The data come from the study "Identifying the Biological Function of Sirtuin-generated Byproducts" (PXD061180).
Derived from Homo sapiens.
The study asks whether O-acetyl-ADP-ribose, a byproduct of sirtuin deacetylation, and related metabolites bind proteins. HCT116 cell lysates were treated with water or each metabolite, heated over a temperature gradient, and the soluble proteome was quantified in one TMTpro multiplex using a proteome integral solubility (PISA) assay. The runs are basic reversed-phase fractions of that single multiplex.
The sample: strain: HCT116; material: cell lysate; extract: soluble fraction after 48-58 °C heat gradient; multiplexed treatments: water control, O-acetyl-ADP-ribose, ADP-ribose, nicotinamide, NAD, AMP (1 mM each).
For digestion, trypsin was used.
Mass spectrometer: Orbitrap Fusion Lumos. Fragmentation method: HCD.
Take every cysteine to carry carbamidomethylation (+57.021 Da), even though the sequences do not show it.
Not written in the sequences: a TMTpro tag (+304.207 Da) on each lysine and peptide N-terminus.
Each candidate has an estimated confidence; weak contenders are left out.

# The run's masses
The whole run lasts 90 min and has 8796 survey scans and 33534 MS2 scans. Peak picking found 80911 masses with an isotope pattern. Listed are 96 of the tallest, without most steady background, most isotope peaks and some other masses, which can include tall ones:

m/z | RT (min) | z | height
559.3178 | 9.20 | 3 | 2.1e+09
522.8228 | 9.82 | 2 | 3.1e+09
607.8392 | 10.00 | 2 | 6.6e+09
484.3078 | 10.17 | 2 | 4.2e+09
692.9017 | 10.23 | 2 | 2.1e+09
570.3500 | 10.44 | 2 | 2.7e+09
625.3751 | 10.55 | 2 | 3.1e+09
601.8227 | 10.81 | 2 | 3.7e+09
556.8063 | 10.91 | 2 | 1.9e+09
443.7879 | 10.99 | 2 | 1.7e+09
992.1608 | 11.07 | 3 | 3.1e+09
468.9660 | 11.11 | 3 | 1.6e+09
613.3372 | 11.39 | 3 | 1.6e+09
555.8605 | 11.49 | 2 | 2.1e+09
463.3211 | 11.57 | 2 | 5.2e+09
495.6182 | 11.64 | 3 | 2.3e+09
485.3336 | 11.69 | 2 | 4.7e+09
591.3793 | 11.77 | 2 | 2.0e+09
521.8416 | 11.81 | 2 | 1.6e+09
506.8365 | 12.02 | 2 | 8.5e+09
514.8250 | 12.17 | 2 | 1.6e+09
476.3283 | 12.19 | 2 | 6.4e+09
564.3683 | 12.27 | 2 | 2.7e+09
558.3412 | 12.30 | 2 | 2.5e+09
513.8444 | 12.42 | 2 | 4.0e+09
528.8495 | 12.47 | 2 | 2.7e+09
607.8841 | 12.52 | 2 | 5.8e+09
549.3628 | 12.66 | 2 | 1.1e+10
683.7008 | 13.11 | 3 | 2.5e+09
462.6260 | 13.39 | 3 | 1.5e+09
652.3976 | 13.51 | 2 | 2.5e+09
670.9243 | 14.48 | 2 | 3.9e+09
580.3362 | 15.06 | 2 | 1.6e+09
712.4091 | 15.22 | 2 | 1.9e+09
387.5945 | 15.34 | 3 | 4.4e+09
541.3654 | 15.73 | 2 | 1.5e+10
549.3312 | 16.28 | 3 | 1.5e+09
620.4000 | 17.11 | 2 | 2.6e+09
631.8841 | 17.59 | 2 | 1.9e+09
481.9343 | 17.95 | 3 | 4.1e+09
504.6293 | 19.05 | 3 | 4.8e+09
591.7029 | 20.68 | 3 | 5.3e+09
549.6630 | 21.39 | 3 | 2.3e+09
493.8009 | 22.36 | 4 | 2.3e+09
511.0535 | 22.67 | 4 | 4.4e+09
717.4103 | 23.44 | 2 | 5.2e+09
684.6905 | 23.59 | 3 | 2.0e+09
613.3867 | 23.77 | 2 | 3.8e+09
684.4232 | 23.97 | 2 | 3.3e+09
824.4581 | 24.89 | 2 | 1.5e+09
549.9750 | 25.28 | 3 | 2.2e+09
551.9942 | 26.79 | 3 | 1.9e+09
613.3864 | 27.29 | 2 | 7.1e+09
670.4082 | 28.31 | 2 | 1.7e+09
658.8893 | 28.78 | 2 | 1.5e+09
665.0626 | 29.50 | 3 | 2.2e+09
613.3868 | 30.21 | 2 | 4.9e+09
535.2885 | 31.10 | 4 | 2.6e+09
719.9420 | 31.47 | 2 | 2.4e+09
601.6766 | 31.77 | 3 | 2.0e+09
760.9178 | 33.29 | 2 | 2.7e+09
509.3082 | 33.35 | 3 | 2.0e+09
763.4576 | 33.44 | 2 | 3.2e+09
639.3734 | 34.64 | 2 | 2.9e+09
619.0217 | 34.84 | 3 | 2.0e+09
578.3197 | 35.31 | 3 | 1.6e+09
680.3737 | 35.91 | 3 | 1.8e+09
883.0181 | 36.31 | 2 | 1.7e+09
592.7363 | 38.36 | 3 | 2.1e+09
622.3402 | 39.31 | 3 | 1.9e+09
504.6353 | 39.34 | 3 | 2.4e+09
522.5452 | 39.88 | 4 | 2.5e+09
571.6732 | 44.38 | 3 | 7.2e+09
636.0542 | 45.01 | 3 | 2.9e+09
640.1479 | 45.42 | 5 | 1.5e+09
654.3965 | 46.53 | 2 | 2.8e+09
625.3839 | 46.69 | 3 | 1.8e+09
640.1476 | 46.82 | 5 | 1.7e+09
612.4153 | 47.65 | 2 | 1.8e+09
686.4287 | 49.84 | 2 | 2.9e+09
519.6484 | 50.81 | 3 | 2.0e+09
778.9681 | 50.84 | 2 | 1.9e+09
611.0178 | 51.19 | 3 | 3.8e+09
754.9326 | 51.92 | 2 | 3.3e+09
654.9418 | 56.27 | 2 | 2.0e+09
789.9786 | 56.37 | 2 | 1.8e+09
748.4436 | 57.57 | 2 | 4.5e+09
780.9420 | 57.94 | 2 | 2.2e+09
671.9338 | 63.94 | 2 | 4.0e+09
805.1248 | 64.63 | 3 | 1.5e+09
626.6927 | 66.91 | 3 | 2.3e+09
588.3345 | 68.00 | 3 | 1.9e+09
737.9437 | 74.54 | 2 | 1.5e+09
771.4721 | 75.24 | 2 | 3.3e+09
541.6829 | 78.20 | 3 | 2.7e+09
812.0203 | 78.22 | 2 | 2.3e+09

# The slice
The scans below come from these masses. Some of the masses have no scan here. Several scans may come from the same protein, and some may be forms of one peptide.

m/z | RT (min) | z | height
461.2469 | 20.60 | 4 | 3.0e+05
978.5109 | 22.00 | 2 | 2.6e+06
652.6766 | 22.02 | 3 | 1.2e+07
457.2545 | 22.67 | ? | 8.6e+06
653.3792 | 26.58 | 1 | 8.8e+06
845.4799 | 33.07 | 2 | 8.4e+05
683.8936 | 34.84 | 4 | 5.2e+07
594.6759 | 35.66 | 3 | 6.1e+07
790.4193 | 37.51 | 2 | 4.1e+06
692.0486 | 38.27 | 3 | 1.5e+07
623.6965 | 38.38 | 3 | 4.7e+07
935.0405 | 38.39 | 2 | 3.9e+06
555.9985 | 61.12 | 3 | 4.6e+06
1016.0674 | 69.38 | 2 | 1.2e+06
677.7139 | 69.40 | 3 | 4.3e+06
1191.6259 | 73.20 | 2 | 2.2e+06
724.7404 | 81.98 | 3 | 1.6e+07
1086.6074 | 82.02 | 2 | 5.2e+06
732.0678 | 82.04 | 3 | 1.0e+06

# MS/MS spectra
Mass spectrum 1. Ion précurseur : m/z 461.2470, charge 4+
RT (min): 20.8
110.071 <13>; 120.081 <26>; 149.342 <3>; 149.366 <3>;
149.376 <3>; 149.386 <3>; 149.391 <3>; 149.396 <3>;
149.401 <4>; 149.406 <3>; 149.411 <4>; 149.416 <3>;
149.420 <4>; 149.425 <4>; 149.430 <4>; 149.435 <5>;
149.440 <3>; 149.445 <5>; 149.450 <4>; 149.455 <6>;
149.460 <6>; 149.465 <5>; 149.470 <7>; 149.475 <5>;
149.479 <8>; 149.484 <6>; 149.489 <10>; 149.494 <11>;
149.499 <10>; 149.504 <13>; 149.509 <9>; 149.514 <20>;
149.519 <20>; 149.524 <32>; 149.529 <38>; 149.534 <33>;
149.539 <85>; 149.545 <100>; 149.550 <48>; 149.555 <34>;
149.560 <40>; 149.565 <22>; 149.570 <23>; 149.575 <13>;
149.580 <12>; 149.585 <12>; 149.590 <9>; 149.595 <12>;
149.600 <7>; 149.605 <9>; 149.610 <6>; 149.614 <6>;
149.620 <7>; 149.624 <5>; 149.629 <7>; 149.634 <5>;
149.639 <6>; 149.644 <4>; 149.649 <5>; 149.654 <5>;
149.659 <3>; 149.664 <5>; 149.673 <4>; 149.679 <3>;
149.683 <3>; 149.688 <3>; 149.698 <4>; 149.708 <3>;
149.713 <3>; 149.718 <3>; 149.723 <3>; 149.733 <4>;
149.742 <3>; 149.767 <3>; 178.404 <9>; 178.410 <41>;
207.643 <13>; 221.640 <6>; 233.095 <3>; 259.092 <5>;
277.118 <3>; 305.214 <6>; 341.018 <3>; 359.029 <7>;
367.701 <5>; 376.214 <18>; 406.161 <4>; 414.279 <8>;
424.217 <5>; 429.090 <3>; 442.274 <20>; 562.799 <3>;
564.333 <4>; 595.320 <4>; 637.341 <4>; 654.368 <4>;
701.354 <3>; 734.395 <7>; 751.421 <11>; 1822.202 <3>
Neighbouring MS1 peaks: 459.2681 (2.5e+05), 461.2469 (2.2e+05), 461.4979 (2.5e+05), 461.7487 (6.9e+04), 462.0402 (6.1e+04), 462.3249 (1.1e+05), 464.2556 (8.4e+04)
Possible peptides:
#1 HFEEMIPPERPR: 0.90
Peaks accounted for: 654.368 -> y5; 751.421 -> y6; 376.214 -> y6^2+; 562.799 -> y9^2+; 442.274 -> b1; 221.640 -> b1^2+; 424.217 -> b4^2+; 637.341 -> y5-NH3; 734.395 -> y6-NH3; 367.701 -> y6-NH3^2+; 414.279 -> a1; 110.071 -> imm. H; 120.081 -> imm. F; 305.214 -> whole tag

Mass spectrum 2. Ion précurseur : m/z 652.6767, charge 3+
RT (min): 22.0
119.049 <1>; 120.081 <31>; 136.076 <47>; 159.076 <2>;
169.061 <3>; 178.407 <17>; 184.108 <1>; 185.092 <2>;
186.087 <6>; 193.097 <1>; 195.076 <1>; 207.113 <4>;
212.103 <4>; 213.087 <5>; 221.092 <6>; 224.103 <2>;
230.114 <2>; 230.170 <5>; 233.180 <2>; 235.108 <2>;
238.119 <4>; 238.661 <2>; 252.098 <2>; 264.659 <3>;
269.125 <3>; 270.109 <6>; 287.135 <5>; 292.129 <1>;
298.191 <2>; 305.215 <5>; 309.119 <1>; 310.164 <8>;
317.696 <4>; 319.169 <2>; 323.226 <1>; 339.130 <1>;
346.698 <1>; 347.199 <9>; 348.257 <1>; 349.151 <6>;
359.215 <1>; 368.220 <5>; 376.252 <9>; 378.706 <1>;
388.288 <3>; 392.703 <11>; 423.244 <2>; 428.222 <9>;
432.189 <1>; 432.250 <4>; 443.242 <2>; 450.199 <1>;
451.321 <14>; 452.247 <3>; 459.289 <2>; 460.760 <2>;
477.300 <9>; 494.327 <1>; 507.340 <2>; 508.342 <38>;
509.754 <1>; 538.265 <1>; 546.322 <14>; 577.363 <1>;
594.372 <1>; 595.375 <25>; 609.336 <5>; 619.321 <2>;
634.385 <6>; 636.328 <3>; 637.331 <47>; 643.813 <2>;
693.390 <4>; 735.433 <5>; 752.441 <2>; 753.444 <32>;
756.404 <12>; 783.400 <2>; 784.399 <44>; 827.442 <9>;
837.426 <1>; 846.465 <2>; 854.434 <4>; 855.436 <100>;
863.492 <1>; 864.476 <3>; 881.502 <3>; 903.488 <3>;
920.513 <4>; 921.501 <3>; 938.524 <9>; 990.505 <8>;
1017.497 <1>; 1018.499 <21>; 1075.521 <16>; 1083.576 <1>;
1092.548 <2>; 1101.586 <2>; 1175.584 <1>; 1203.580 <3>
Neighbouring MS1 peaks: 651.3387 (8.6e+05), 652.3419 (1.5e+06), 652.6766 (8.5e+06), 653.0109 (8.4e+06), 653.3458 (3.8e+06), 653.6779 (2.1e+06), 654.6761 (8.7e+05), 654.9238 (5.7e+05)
Possible peptides:
#1 ATCFAYGQTGSGK: 0.99
Peaks accounted for: 451.321 -> y1; 508.342 -> y2; 595.375 -> y3; 298.191 -> y3^2+; 753.444 -> y5; 881.502 -> y6; 938.524 -> y7; 1101.586 -> y8; 376.252 -> b1; 477.300 -> b2; 637.331 -> b3; 784.399 -> b4; 855.436 -> b5; 1018.499 -> b6; 1075.521 -> b7; 1203.580 -> b8; 577.363 -> y3-H2O; 634.385 -> y4-H2O; 317.696 -> y4-H2O^2+; 735.433 -> y5-H2O; 368.220 -> y5-H2O^2+; 863.492 -> y6-H2O; 864.476 -> y6-NH3; 432.250 -> y6-H2O^2+; 920.513 -> y7-H2O; 921.501 -> y7-NH3; 460.760 -> y7-H2O^2+; 1083.576 -> y8-H2O; 459.289 -> b2-H2O; 619.321 -> b3-H2O; 837.426 -> b5-H2O; 348.257 -> a1; 609.336 -> a3; 756.404 -> a4; 827.442 -> a5; 990.505 -> a6; 1175.584 -> a8; 159.076 -> int(TG); 186.087 -> int(GQ); 193.097 -> int(YG-CO); 207.113 -> int(AY-CO); 212.103 -> int(QT-H2O); 221.092 -> int(YG); 230.114 -> int(QT); 235.108 -> int(AY); 269.125 -> int(GQT-H2O); 287.135 -> int(GQT); 292.129 -> int(AYG); 349.151 -> int(YGQ); 450.199 -> int(YGQT); 120.081 -> imm. F; 136.076 -> imm. Y; 305.215 -> whole tag

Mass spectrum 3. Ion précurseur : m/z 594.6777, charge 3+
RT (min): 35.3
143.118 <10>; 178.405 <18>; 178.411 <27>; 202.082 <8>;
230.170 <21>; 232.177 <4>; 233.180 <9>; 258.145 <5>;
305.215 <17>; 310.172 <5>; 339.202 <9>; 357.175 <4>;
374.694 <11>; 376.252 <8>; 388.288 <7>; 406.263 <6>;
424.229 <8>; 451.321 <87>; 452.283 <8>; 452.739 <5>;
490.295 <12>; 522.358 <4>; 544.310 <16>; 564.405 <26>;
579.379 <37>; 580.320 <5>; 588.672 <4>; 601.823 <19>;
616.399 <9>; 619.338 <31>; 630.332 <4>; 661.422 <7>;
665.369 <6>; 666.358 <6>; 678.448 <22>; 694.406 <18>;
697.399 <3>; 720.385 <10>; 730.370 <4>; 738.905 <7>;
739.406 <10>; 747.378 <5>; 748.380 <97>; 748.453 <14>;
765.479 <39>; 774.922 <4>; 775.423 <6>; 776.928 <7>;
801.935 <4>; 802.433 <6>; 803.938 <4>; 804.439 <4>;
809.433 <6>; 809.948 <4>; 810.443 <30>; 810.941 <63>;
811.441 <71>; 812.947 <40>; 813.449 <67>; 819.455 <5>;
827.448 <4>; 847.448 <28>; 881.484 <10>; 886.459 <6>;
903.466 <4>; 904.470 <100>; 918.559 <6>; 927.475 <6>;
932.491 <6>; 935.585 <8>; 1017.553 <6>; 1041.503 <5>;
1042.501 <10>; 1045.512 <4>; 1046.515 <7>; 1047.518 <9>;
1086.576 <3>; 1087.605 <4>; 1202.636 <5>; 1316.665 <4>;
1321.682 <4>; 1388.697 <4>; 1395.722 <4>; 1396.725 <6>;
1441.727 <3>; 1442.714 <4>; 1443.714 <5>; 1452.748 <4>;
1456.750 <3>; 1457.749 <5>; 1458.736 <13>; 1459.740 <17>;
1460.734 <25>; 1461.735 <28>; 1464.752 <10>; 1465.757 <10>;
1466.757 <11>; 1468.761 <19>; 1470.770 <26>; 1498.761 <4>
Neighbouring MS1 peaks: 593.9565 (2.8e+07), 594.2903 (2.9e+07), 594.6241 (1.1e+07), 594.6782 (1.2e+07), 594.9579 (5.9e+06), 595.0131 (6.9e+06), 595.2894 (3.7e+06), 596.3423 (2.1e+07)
Possible peptides:
#1 ANEEVGISNLK: 0.99
Peaks accounted for: 451.321 -> y1; 564.405 -> y2; 678.448 -> y3; 765.479 -> y4; 935.585 -> y6; 376.252 -> b1; 490.295 -> b2; 619.338 -> b3; 748.380 -> b4; 847.448 -> b5; 904.470 -> b6; 1017.553 -> b7; 661.422 -> y3-NH3; 748.453 -> y4-NH3; 918.559 -> y6-NH3; 730.370 -> b4-H2O; 886.459 -> b6-H2O; 1086.576 -> b8-H2O; 720.385 -> a4; 819.455 -> a5; 588.672 -> precursor-H2O^3+; 258.145 -> int(GIS); 305.215 -> whole tag

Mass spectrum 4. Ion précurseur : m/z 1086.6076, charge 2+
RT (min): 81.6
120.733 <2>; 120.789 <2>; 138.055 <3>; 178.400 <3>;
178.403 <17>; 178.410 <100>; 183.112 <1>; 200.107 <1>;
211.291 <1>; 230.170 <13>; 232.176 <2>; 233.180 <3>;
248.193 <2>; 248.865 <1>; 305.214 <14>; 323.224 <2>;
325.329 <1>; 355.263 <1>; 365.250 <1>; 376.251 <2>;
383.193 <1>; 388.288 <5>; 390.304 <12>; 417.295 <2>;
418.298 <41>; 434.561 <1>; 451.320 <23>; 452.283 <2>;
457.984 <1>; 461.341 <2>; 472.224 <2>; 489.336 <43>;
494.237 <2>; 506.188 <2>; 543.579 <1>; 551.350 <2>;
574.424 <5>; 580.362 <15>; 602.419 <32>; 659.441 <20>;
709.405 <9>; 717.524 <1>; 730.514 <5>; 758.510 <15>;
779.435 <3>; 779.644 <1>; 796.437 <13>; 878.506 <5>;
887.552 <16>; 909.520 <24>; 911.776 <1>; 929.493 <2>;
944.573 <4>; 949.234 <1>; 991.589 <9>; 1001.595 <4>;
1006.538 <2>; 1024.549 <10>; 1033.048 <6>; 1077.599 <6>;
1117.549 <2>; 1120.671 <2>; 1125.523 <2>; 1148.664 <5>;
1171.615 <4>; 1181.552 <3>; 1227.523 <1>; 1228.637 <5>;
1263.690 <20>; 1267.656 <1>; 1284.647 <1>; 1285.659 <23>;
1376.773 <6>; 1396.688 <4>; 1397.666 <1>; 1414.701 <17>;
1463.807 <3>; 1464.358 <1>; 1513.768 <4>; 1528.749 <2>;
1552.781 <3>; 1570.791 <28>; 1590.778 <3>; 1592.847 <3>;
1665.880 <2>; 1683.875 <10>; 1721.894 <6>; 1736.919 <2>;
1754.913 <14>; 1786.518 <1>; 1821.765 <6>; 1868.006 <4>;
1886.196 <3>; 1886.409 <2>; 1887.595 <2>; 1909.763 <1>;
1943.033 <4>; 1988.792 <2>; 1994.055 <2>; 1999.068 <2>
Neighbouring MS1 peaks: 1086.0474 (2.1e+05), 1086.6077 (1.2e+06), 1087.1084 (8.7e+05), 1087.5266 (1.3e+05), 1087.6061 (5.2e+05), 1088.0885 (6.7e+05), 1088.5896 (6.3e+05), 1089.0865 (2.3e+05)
Possible peptides:
#1 LAIGVEGGFDLSEEK: 0.99
Peaks accounted for: 451.320 -> y1; 580.362 -> y2; 709.405 -> y3; 796.437 -> y4; 909.520 -> y5; 1024.549 -> y6; 1171.615 -> y7; 1228.637 -> y8; 1285.659 -> y9; 1414.701 -> y10; 1513.768 -> y11; 1570.791 -> y12; 1683.875 -> y13; 1754.913 -> y14; 418.298 -> b1; 489.336 -> b2; 602.419 -> b3; 659.441 -> b4; 758.510 -> b5; 887.552 -> b6; 944.573 -> b7; 1001.595 -> b8; 1148.664 -> b9; 1263.690 -> b10; 1376.773 -> b11; 1463.807 -> b12; 1592.847 -> b13; 1721.894 -> b14; 1006.538 -> y6-H2O; 1267.656 -> y9-H2O; 1396.688 -> y10-H2O; 1397.666 -> y10-NH3; 1552.781 -> y12-H2O; 390.304 -> a1; 461.341 -> a2; 574.424 -> a3; 730.514 -> a5; 1120.671 -> a9; 1077.599 -> precursor-H2O^2+; 305.214 -> whole tag

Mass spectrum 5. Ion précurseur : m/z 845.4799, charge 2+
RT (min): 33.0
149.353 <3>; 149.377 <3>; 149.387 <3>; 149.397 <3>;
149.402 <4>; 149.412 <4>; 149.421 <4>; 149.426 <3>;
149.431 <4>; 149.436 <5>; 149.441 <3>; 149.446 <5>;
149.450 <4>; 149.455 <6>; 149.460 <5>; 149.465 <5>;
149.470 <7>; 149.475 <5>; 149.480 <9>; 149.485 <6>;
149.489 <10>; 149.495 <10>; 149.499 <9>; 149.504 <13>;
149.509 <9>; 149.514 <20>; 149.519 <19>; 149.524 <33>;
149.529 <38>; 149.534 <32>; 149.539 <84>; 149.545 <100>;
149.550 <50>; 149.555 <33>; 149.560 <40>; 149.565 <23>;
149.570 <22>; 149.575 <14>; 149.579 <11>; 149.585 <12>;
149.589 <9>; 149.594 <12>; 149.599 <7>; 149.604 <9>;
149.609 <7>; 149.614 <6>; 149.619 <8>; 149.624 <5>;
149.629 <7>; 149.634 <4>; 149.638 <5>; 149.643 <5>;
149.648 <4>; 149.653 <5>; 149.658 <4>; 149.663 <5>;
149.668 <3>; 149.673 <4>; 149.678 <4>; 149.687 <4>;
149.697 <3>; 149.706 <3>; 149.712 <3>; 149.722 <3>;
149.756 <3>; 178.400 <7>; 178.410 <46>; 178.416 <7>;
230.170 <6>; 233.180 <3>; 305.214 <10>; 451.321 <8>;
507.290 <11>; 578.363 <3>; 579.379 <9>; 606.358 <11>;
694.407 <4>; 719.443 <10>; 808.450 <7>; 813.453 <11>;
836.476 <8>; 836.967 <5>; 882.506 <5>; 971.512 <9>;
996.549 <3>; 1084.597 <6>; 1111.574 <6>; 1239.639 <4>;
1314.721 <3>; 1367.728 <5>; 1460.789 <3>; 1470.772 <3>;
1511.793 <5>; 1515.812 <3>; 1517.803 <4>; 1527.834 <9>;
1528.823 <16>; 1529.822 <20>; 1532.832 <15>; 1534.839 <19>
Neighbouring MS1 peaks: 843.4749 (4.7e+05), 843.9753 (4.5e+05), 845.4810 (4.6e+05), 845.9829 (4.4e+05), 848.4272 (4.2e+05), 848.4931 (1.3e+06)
Possible peptides:
#1 W[+15.9949]VIYNDQK: 0.40
#2 other: 0.60
Peaks accounted for: 451.321 -> y1; 579.379 -> y2; 694.407 -> y3; 808.450 -> y4; 971.512 -> y5; 1084.597 -> y6; 507.290 -> b1; 606.358 -> b2; 719.443 -> b3; 882.506 -> b4; 996.549 -> b5; 1111.574 -> b6; 1239.639 -> b7; 578.363 -> a2; 836.476 -> precursor-H2O^2+; 836.967 -> precursor-NH3^2+; 305.214 -> whole tag

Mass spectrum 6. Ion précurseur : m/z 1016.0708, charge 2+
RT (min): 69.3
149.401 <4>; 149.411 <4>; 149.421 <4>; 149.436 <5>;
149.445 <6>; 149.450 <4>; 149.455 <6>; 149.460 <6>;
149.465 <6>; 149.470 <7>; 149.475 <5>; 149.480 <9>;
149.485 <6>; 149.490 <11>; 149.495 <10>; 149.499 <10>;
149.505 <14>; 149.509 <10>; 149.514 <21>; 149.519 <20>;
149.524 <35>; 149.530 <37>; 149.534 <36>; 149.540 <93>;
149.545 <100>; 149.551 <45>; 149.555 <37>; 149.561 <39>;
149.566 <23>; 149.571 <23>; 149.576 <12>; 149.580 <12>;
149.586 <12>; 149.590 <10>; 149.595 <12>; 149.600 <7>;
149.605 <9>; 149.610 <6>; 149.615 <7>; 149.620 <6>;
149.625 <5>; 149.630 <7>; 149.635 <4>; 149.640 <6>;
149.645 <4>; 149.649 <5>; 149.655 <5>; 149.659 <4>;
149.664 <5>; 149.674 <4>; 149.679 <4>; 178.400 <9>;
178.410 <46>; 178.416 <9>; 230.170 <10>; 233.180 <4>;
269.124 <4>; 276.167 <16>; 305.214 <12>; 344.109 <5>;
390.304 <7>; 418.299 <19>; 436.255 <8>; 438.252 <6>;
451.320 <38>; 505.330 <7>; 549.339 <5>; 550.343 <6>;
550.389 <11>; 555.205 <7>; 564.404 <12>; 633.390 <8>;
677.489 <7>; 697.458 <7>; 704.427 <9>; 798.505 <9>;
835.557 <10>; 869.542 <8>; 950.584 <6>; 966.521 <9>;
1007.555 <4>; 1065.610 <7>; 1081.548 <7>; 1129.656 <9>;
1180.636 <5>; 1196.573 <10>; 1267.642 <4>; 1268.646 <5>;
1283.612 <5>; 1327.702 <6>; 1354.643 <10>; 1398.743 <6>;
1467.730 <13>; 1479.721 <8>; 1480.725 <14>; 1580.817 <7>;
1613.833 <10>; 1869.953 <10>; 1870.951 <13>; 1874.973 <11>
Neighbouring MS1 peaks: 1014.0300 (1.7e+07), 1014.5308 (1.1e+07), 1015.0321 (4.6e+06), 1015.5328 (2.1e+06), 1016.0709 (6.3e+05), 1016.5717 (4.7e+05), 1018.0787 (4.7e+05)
Possible peptides:
#1 ISQAFDDDSALLK: 0.99
Peaks accounted for: 451.320 -> y1; 564.404 -> y2; 677.489 -> y3; 835.557 -> y5; 950.584 -> y6; 1065.610 -> y7; 1180.636 -> y8; 1327.702 -> y9; 1398.743 -> y10; 1613.833 -> y12; 418.299 -> b1; 505.330 -> b2; 633.390 -> b3; 704.427 -> b4; 966.521 -> b6; 1081.548 -> b7; 1196.573 -> b8; 1283.612 -> b9; 1354.643 -> b10; 1467.730 -> b11; 1580.817 -> b12; 390.304 -> a1; 1007.555 -> precursor-NH3^2+; 305.214 -> whole tag

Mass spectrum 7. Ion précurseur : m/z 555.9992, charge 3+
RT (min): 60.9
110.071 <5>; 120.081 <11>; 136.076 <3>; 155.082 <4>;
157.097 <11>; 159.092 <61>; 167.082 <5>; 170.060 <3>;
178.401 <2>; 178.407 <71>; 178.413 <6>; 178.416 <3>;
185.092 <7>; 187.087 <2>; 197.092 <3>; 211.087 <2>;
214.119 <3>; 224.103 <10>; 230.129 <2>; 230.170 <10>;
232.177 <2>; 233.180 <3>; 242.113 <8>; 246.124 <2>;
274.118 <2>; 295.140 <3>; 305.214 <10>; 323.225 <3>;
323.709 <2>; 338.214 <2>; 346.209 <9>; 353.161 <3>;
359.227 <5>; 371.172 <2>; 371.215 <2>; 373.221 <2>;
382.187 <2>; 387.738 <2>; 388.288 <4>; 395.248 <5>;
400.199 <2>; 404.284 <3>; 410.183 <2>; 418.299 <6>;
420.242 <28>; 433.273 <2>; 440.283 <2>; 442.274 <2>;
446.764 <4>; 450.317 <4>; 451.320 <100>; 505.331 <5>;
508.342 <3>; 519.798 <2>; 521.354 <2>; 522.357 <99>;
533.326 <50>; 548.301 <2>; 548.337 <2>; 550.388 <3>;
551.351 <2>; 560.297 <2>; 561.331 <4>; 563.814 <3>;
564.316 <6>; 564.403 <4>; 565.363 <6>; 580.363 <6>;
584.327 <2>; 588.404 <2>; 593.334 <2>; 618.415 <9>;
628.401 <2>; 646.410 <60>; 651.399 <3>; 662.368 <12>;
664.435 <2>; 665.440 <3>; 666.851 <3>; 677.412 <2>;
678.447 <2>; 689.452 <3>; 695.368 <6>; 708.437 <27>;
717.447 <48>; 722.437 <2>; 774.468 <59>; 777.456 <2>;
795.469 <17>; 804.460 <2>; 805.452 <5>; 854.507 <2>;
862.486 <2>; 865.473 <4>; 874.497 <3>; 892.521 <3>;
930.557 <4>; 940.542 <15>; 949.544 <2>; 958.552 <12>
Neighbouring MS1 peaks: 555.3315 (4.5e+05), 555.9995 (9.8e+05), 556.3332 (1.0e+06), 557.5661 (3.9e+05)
Possible peptides:
#1 DLLAGPSWAK: 0.99
Peaks accounted for: 451.320 -> y1; 522.357 -> y2; 708.437 -> y3; 795.469 -> y4; 892.521 -> y5; 446.764 -> y5^2+; 949.544 -> y6; 420.242 -> b1; 533.326 -> b2; 646.410 -> b3; 717.447 -> b4; 774.468 -> b5; 958.552 -> b7; 346.209 -> y3-NH3^2+; 777.456 -> y4-H2O; 628.401 -> b3-H2O; 940.542 -> b7-H2O; 505.331 -> a2; 618.415 -> a3; 689.452 -> a4; 930.557 -> a7; 155.082 -> int(GP); 157.097 -> int(PS-CO); 167.082 -> int(PS-H2O); 185.092 -> int(PS); 224.103 -> int(GPS-H2O); 242.113 -> int(GPS); 246.124 -> int(SW-CO); 274.118 -> int(SW); 353.161 -> int(PSW-H2O); 371.172 -> int(PSW); 159.092 -> imm. W; 305.214 -> whole tag

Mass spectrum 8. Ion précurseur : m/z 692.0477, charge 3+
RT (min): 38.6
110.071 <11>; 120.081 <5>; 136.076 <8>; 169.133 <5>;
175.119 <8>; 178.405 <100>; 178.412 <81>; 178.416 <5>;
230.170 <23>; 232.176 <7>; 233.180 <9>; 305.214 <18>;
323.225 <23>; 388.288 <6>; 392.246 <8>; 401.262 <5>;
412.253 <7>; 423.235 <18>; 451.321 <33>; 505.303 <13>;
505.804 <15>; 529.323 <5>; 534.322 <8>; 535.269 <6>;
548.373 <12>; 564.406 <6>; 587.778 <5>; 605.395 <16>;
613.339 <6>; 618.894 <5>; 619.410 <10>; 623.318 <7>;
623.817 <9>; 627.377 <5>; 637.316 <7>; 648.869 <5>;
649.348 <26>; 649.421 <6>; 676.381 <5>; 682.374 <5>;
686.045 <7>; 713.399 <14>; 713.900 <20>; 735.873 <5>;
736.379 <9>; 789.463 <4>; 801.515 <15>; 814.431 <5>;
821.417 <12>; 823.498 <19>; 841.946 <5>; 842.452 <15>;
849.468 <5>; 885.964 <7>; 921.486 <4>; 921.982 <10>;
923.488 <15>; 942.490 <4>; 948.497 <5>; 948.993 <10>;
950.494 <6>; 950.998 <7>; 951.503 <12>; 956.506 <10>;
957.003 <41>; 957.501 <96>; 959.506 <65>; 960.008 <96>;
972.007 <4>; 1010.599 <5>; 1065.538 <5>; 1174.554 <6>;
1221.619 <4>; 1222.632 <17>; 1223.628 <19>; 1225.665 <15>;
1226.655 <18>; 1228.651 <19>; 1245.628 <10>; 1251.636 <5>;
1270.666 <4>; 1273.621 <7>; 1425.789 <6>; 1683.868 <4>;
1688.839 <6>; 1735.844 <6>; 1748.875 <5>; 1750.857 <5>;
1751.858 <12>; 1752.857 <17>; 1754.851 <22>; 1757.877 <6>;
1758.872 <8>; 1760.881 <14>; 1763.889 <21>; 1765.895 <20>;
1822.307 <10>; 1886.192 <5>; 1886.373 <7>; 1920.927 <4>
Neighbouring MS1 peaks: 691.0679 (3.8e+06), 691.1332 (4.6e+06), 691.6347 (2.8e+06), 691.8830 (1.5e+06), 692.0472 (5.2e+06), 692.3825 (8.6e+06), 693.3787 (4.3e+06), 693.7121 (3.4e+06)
Possible peptides: unknown

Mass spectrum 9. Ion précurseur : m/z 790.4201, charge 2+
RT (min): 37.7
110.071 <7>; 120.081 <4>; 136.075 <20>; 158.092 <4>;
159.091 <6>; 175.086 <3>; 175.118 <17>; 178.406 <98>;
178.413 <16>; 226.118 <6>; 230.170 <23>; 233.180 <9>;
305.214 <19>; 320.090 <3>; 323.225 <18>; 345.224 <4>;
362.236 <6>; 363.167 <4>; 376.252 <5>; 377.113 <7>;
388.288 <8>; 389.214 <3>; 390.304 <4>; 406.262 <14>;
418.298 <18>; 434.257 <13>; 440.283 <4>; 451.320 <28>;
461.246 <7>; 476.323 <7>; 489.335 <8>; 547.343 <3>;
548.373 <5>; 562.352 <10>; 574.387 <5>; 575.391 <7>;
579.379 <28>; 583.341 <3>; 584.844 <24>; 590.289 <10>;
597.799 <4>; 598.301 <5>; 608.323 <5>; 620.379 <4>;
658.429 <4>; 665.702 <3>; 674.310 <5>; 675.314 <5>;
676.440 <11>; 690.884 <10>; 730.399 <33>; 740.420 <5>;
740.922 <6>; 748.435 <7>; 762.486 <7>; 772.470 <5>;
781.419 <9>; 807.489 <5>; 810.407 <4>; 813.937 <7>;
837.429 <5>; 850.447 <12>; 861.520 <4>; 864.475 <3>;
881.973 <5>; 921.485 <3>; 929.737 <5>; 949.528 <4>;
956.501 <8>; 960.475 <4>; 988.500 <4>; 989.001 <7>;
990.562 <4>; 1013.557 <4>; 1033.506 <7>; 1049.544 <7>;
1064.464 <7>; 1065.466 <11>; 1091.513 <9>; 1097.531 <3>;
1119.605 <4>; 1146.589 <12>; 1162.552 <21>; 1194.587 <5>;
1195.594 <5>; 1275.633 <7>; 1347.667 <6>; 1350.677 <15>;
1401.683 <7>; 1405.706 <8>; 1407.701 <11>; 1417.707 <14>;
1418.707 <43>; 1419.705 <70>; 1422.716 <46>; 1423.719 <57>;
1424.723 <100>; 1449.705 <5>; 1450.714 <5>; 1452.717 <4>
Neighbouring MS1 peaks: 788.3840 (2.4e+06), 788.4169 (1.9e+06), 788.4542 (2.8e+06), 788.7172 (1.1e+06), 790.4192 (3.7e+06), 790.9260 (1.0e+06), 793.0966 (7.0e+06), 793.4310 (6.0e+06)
Possible peptides:
#1 LAMQLEEQASR: 0.75
#2 other: 0.25
Peaks accounted for: 175.118 -> y1; 461.246 -> y4; 590.289 -> y5; 960.475 -> y8; 1091.513 -> y9; 1162.552 -> y10; 418.298 -> b1; 489.335 -> b2; 620.379 -> b3; 748.435 -> b4; 861.520 -> b5; 990.562 -> b6; 1119.605 -> b7; 158.092 -> y1-NH3; 390.304 -> a1; 781.419 -> precursor-H2O^2+; 305.214 -> whole tag

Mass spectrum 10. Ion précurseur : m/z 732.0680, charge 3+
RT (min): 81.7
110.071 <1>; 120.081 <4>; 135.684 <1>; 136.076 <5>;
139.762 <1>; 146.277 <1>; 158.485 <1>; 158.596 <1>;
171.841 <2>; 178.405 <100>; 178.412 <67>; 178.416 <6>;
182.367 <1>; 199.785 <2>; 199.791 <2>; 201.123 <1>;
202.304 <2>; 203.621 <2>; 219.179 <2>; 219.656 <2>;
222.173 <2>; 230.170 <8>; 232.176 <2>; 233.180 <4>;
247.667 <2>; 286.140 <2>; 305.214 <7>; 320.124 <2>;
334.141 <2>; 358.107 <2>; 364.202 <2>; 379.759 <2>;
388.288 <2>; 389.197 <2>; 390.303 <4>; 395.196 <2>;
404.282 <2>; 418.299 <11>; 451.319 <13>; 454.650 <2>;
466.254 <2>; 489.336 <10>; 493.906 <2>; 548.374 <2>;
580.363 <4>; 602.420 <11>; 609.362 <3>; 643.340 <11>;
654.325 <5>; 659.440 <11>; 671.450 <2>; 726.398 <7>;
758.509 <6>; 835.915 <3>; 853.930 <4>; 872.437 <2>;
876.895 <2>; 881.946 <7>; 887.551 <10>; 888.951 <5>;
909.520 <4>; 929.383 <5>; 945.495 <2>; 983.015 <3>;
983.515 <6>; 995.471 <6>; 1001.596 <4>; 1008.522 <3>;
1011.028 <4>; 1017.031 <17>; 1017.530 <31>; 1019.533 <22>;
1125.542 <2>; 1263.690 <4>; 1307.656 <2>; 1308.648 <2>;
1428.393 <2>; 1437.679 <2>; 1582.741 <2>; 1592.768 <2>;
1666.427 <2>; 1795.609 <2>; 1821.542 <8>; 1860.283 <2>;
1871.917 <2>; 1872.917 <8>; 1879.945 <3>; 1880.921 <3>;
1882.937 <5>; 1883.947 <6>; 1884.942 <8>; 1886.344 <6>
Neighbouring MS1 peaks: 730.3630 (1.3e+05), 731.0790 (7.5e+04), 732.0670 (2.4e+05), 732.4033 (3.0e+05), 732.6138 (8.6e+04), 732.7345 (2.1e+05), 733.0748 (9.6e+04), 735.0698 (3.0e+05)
Compared with scan 4, the neutral mass is about 21.98 Da heavier. Shared peaks include that scan's b3, b4, b5, b6, b8, y1, y2 and y5. Moved by the same mass: scan 4's y12 to 1592.768.
Possible peptides:
#1 LAIGVEGGFDLSEEK + a sodium ion in place of a proton (+21.982 Da) (site open): 0.90
Peaks accounted for: 451.319 -> y1; 580.363 -> y2; 909.520 -> y5; 654.325 -> y9^2+; 1592.768 -> y12; 888.951 -> y14^2+; 418.299 -> b1; 489.336 -> b2; 602.420 -> b3; 659.440 -> b4; 758.509 -> b5; 887.551 -> b6; 1001.596 -> b8; 390.303 -> a1; 726.398 -> precursor-NH3^3+; 286.140 -> int(GVE); 120.081 -> imm. F; 305.214 -> whole tag

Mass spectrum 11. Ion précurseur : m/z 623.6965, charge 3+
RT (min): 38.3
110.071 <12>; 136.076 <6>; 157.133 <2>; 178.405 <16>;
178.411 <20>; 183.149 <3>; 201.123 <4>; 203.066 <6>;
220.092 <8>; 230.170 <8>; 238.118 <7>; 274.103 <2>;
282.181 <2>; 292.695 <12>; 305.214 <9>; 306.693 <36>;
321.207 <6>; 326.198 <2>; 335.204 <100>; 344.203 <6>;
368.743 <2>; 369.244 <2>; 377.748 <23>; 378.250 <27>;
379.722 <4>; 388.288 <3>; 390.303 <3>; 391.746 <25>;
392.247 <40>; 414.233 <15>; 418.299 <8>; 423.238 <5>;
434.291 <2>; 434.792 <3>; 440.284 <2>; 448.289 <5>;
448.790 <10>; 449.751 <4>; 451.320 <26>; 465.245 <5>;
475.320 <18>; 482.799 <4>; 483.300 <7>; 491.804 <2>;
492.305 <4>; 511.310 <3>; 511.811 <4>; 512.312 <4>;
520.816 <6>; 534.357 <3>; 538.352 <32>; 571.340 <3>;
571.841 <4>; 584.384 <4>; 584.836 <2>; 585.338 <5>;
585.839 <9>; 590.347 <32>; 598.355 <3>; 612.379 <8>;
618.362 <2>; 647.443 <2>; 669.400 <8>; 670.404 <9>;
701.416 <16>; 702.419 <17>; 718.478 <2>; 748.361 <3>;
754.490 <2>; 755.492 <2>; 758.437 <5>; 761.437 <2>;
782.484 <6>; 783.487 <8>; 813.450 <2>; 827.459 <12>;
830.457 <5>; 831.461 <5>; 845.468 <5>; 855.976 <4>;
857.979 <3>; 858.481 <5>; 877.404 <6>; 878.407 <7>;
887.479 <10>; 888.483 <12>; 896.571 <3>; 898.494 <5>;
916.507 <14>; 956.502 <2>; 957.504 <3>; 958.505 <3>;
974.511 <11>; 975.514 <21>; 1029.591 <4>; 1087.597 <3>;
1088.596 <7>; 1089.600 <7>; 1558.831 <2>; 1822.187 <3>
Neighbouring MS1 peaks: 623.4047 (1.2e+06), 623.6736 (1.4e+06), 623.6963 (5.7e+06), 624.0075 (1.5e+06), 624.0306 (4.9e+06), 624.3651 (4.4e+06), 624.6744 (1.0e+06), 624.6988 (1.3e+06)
Possible peptides:
#1 LGHGLLSGEYSK: 0.99
Peaks accounted for: 451.320 -> y1; 538.352 -> y2; 701.416 -> y3; 830.457 -> y4; 887.479 -> y5; 974.511 -> y6; 1087.597 -> y7; 418.299 -> b1; 475.320 -> b2; 612.379 -> b3; 306.693 -> b3^2+; 669.400 -> b4; 335.204 -> b4^2+; 782.484 -> b5; 391.746 -> b5^2+; 448.289 -> b6^2+; 491.804 -> b7^2+; 584.836 -> b9^2+; 434.291 -> y1-NH3; 956.502 -> y6-H2O; 326.198 -> b4-H2O^2+; 482.799 -> b7-H2O^2+; 511.310 -> b8-H2O^2+; 390.303 -> a1; 584.384 -> a3; 754.490 -> a5; 201.123 -> int(LS); 274.103 -> int(SGE); 110.071 -> imm. H; 136.076 -> imm. Y; 305.214 -> whole tag

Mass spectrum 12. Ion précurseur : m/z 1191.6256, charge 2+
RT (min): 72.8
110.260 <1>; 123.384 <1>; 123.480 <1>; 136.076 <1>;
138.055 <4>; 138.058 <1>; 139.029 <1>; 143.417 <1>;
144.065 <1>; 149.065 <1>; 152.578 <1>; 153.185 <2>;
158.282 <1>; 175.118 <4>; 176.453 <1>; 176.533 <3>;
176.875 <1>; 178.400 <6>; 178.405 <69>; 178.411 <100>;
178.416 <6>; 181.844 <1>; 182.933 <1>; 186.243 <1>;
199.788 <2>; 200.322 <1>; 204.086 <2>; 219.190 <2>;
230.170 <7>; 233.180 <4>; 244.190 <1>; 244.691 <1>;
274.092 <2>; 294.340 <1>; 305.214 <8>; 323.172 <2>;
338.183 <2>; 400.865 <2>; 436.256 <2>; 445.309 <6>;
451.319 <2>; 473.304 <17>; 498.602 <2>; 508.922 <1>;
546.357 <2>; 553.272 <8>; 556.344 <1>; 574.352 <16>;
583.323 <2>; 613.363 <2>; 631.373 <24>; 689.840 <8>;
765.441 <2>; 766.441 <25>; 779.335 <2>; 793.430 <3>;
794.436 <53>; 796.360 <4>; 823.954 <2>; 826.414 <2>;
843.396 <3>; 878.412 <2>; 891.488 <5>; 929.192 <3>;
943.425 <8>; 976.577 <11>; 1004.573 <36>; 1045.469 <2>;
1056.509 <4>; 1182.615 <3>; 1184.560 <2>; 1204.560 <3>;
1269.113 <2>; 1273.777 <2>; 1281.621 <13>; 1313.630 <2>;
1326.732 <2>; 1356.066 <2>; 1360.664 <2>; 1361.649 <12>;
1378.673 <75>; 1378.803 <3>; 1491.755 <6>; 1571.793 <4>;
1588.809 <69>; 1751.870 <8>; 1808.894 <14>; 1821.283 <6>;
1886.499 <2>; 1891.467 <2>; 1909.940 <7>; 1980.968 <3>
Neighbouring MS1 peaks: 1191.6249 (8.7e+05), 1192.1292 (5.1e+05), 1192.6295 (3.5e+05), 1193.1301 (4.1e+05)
Possible peptides:
#1 PATGYPLPPQIFNESQYR: 0.99
Peaks accounted for: 175.118 -> y1; 338.183 -> y2; 553.272 -> y4; 796.360 -> y6; 943.425 -> y7; 1056.509 -> y8; 1184.560 -> y9; 1281.621 -> y10; 1378.673 -> y11; 689.840 -> y11^2+; 1491.755 -> y12; 1588.809 -> y13; 1751.870 -> y14; 1808.894 -> y15; 1909.940 -> y16; 1980.968 -> y17; 473.304 -> b2; 574.352 -> b3; 631.373 -> b4; 794.436 -> b5; 891.488 -> b6; 1004.573 -> b7; 1326.732 -> b10; 779.335 -> y6-NH3; 1360.664 -> y11-H2O; 1361.649 -> y11-NH3; 1571.793 -> y13-NH3; 556.344 -> b3-H2O; 613.363 -> b4-H2O; 445.309 -> a2; 546.357 -> a3; 766.441 -> a5; 976.577 -> a7; 1182.615 -> precursor-H2O^2+; 323.172 -> int(PPQ); 436.256 -> int(LPPQ); 583.323 -> int(PPQIF); 136.076 -> imm. Y; 305.214 -> whole tag

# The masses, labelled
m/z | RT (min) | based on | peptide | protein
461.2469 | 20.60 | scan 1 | HFEEMIPPERPR | CSPP1
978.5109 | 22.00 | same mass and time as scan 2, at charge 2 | ATCFAYGQTGSGK | KIF2C (or a close relative)
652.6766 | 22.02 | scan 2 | ATCFAYGQTGSGK | KIF2C (or a close relative)
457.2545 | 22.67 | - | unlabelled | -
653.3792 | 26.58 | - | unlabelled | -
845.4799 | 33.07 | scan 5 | W[+15.9949]VIYNDQK (only a guess) | USP5, if the peptide is right
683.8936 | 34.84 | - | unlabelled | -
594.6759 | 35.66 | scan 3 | ANEEVGISNLK | CSPP1
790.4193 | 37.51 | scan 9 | LAMQLEEQASR (uncertain) | KIF2C, if the peptide is right
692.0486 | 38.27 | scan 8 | unlabelled | -
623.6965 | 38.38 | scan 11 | LGHGLLSGEYSK | USP5
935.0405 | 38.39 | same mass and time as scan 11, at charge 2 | LGHGLLSGEYSK | USP5
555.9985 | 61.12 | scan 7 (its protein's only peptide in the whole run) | DLLAGPSWAK | ANKZF1 (rests on one peptide)
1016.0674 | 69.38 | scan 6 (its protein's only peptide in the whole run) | ISQAFDDDSALLK | DOHH (rests on one peptide)
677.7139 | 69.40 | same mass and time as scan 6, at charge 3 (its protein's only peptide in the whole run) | ISQAFDDDSALLK | DOHH (rests on one peptide)
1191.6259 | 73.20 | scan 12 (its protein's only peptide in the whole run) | PATGYPLPPQIFNESQYR | SH3BGRL (rests on one peptide)
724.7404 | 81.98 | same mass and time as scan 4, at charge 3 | LAIGVEGGFDLSEEK | USP5
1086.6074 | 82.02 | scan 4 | LAIGVEGGFDLSEEK | USP5
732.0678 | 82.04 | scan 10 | LAIGVEGGFDLSEEK and a sodium ion in place of a proton (+21.982 Da), position not fixed by the fragments | USP5

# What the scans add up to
- Scans 1 and 3: 2 peptides of Centrosome and spindle pole-associated protein 1 (CSPP1, Q1MSJ5). These scans cover residues 279-289 and 472-483 of its 1256 residues.
- Scans 4, 10 and 11: 2 peptides of Ubiquitin carboxyl-terminal hydrolase 5 (USP5, P45974). These scans cover residues 99-113 and 380-391 of its 858 residues. Scan 5 may belong here too.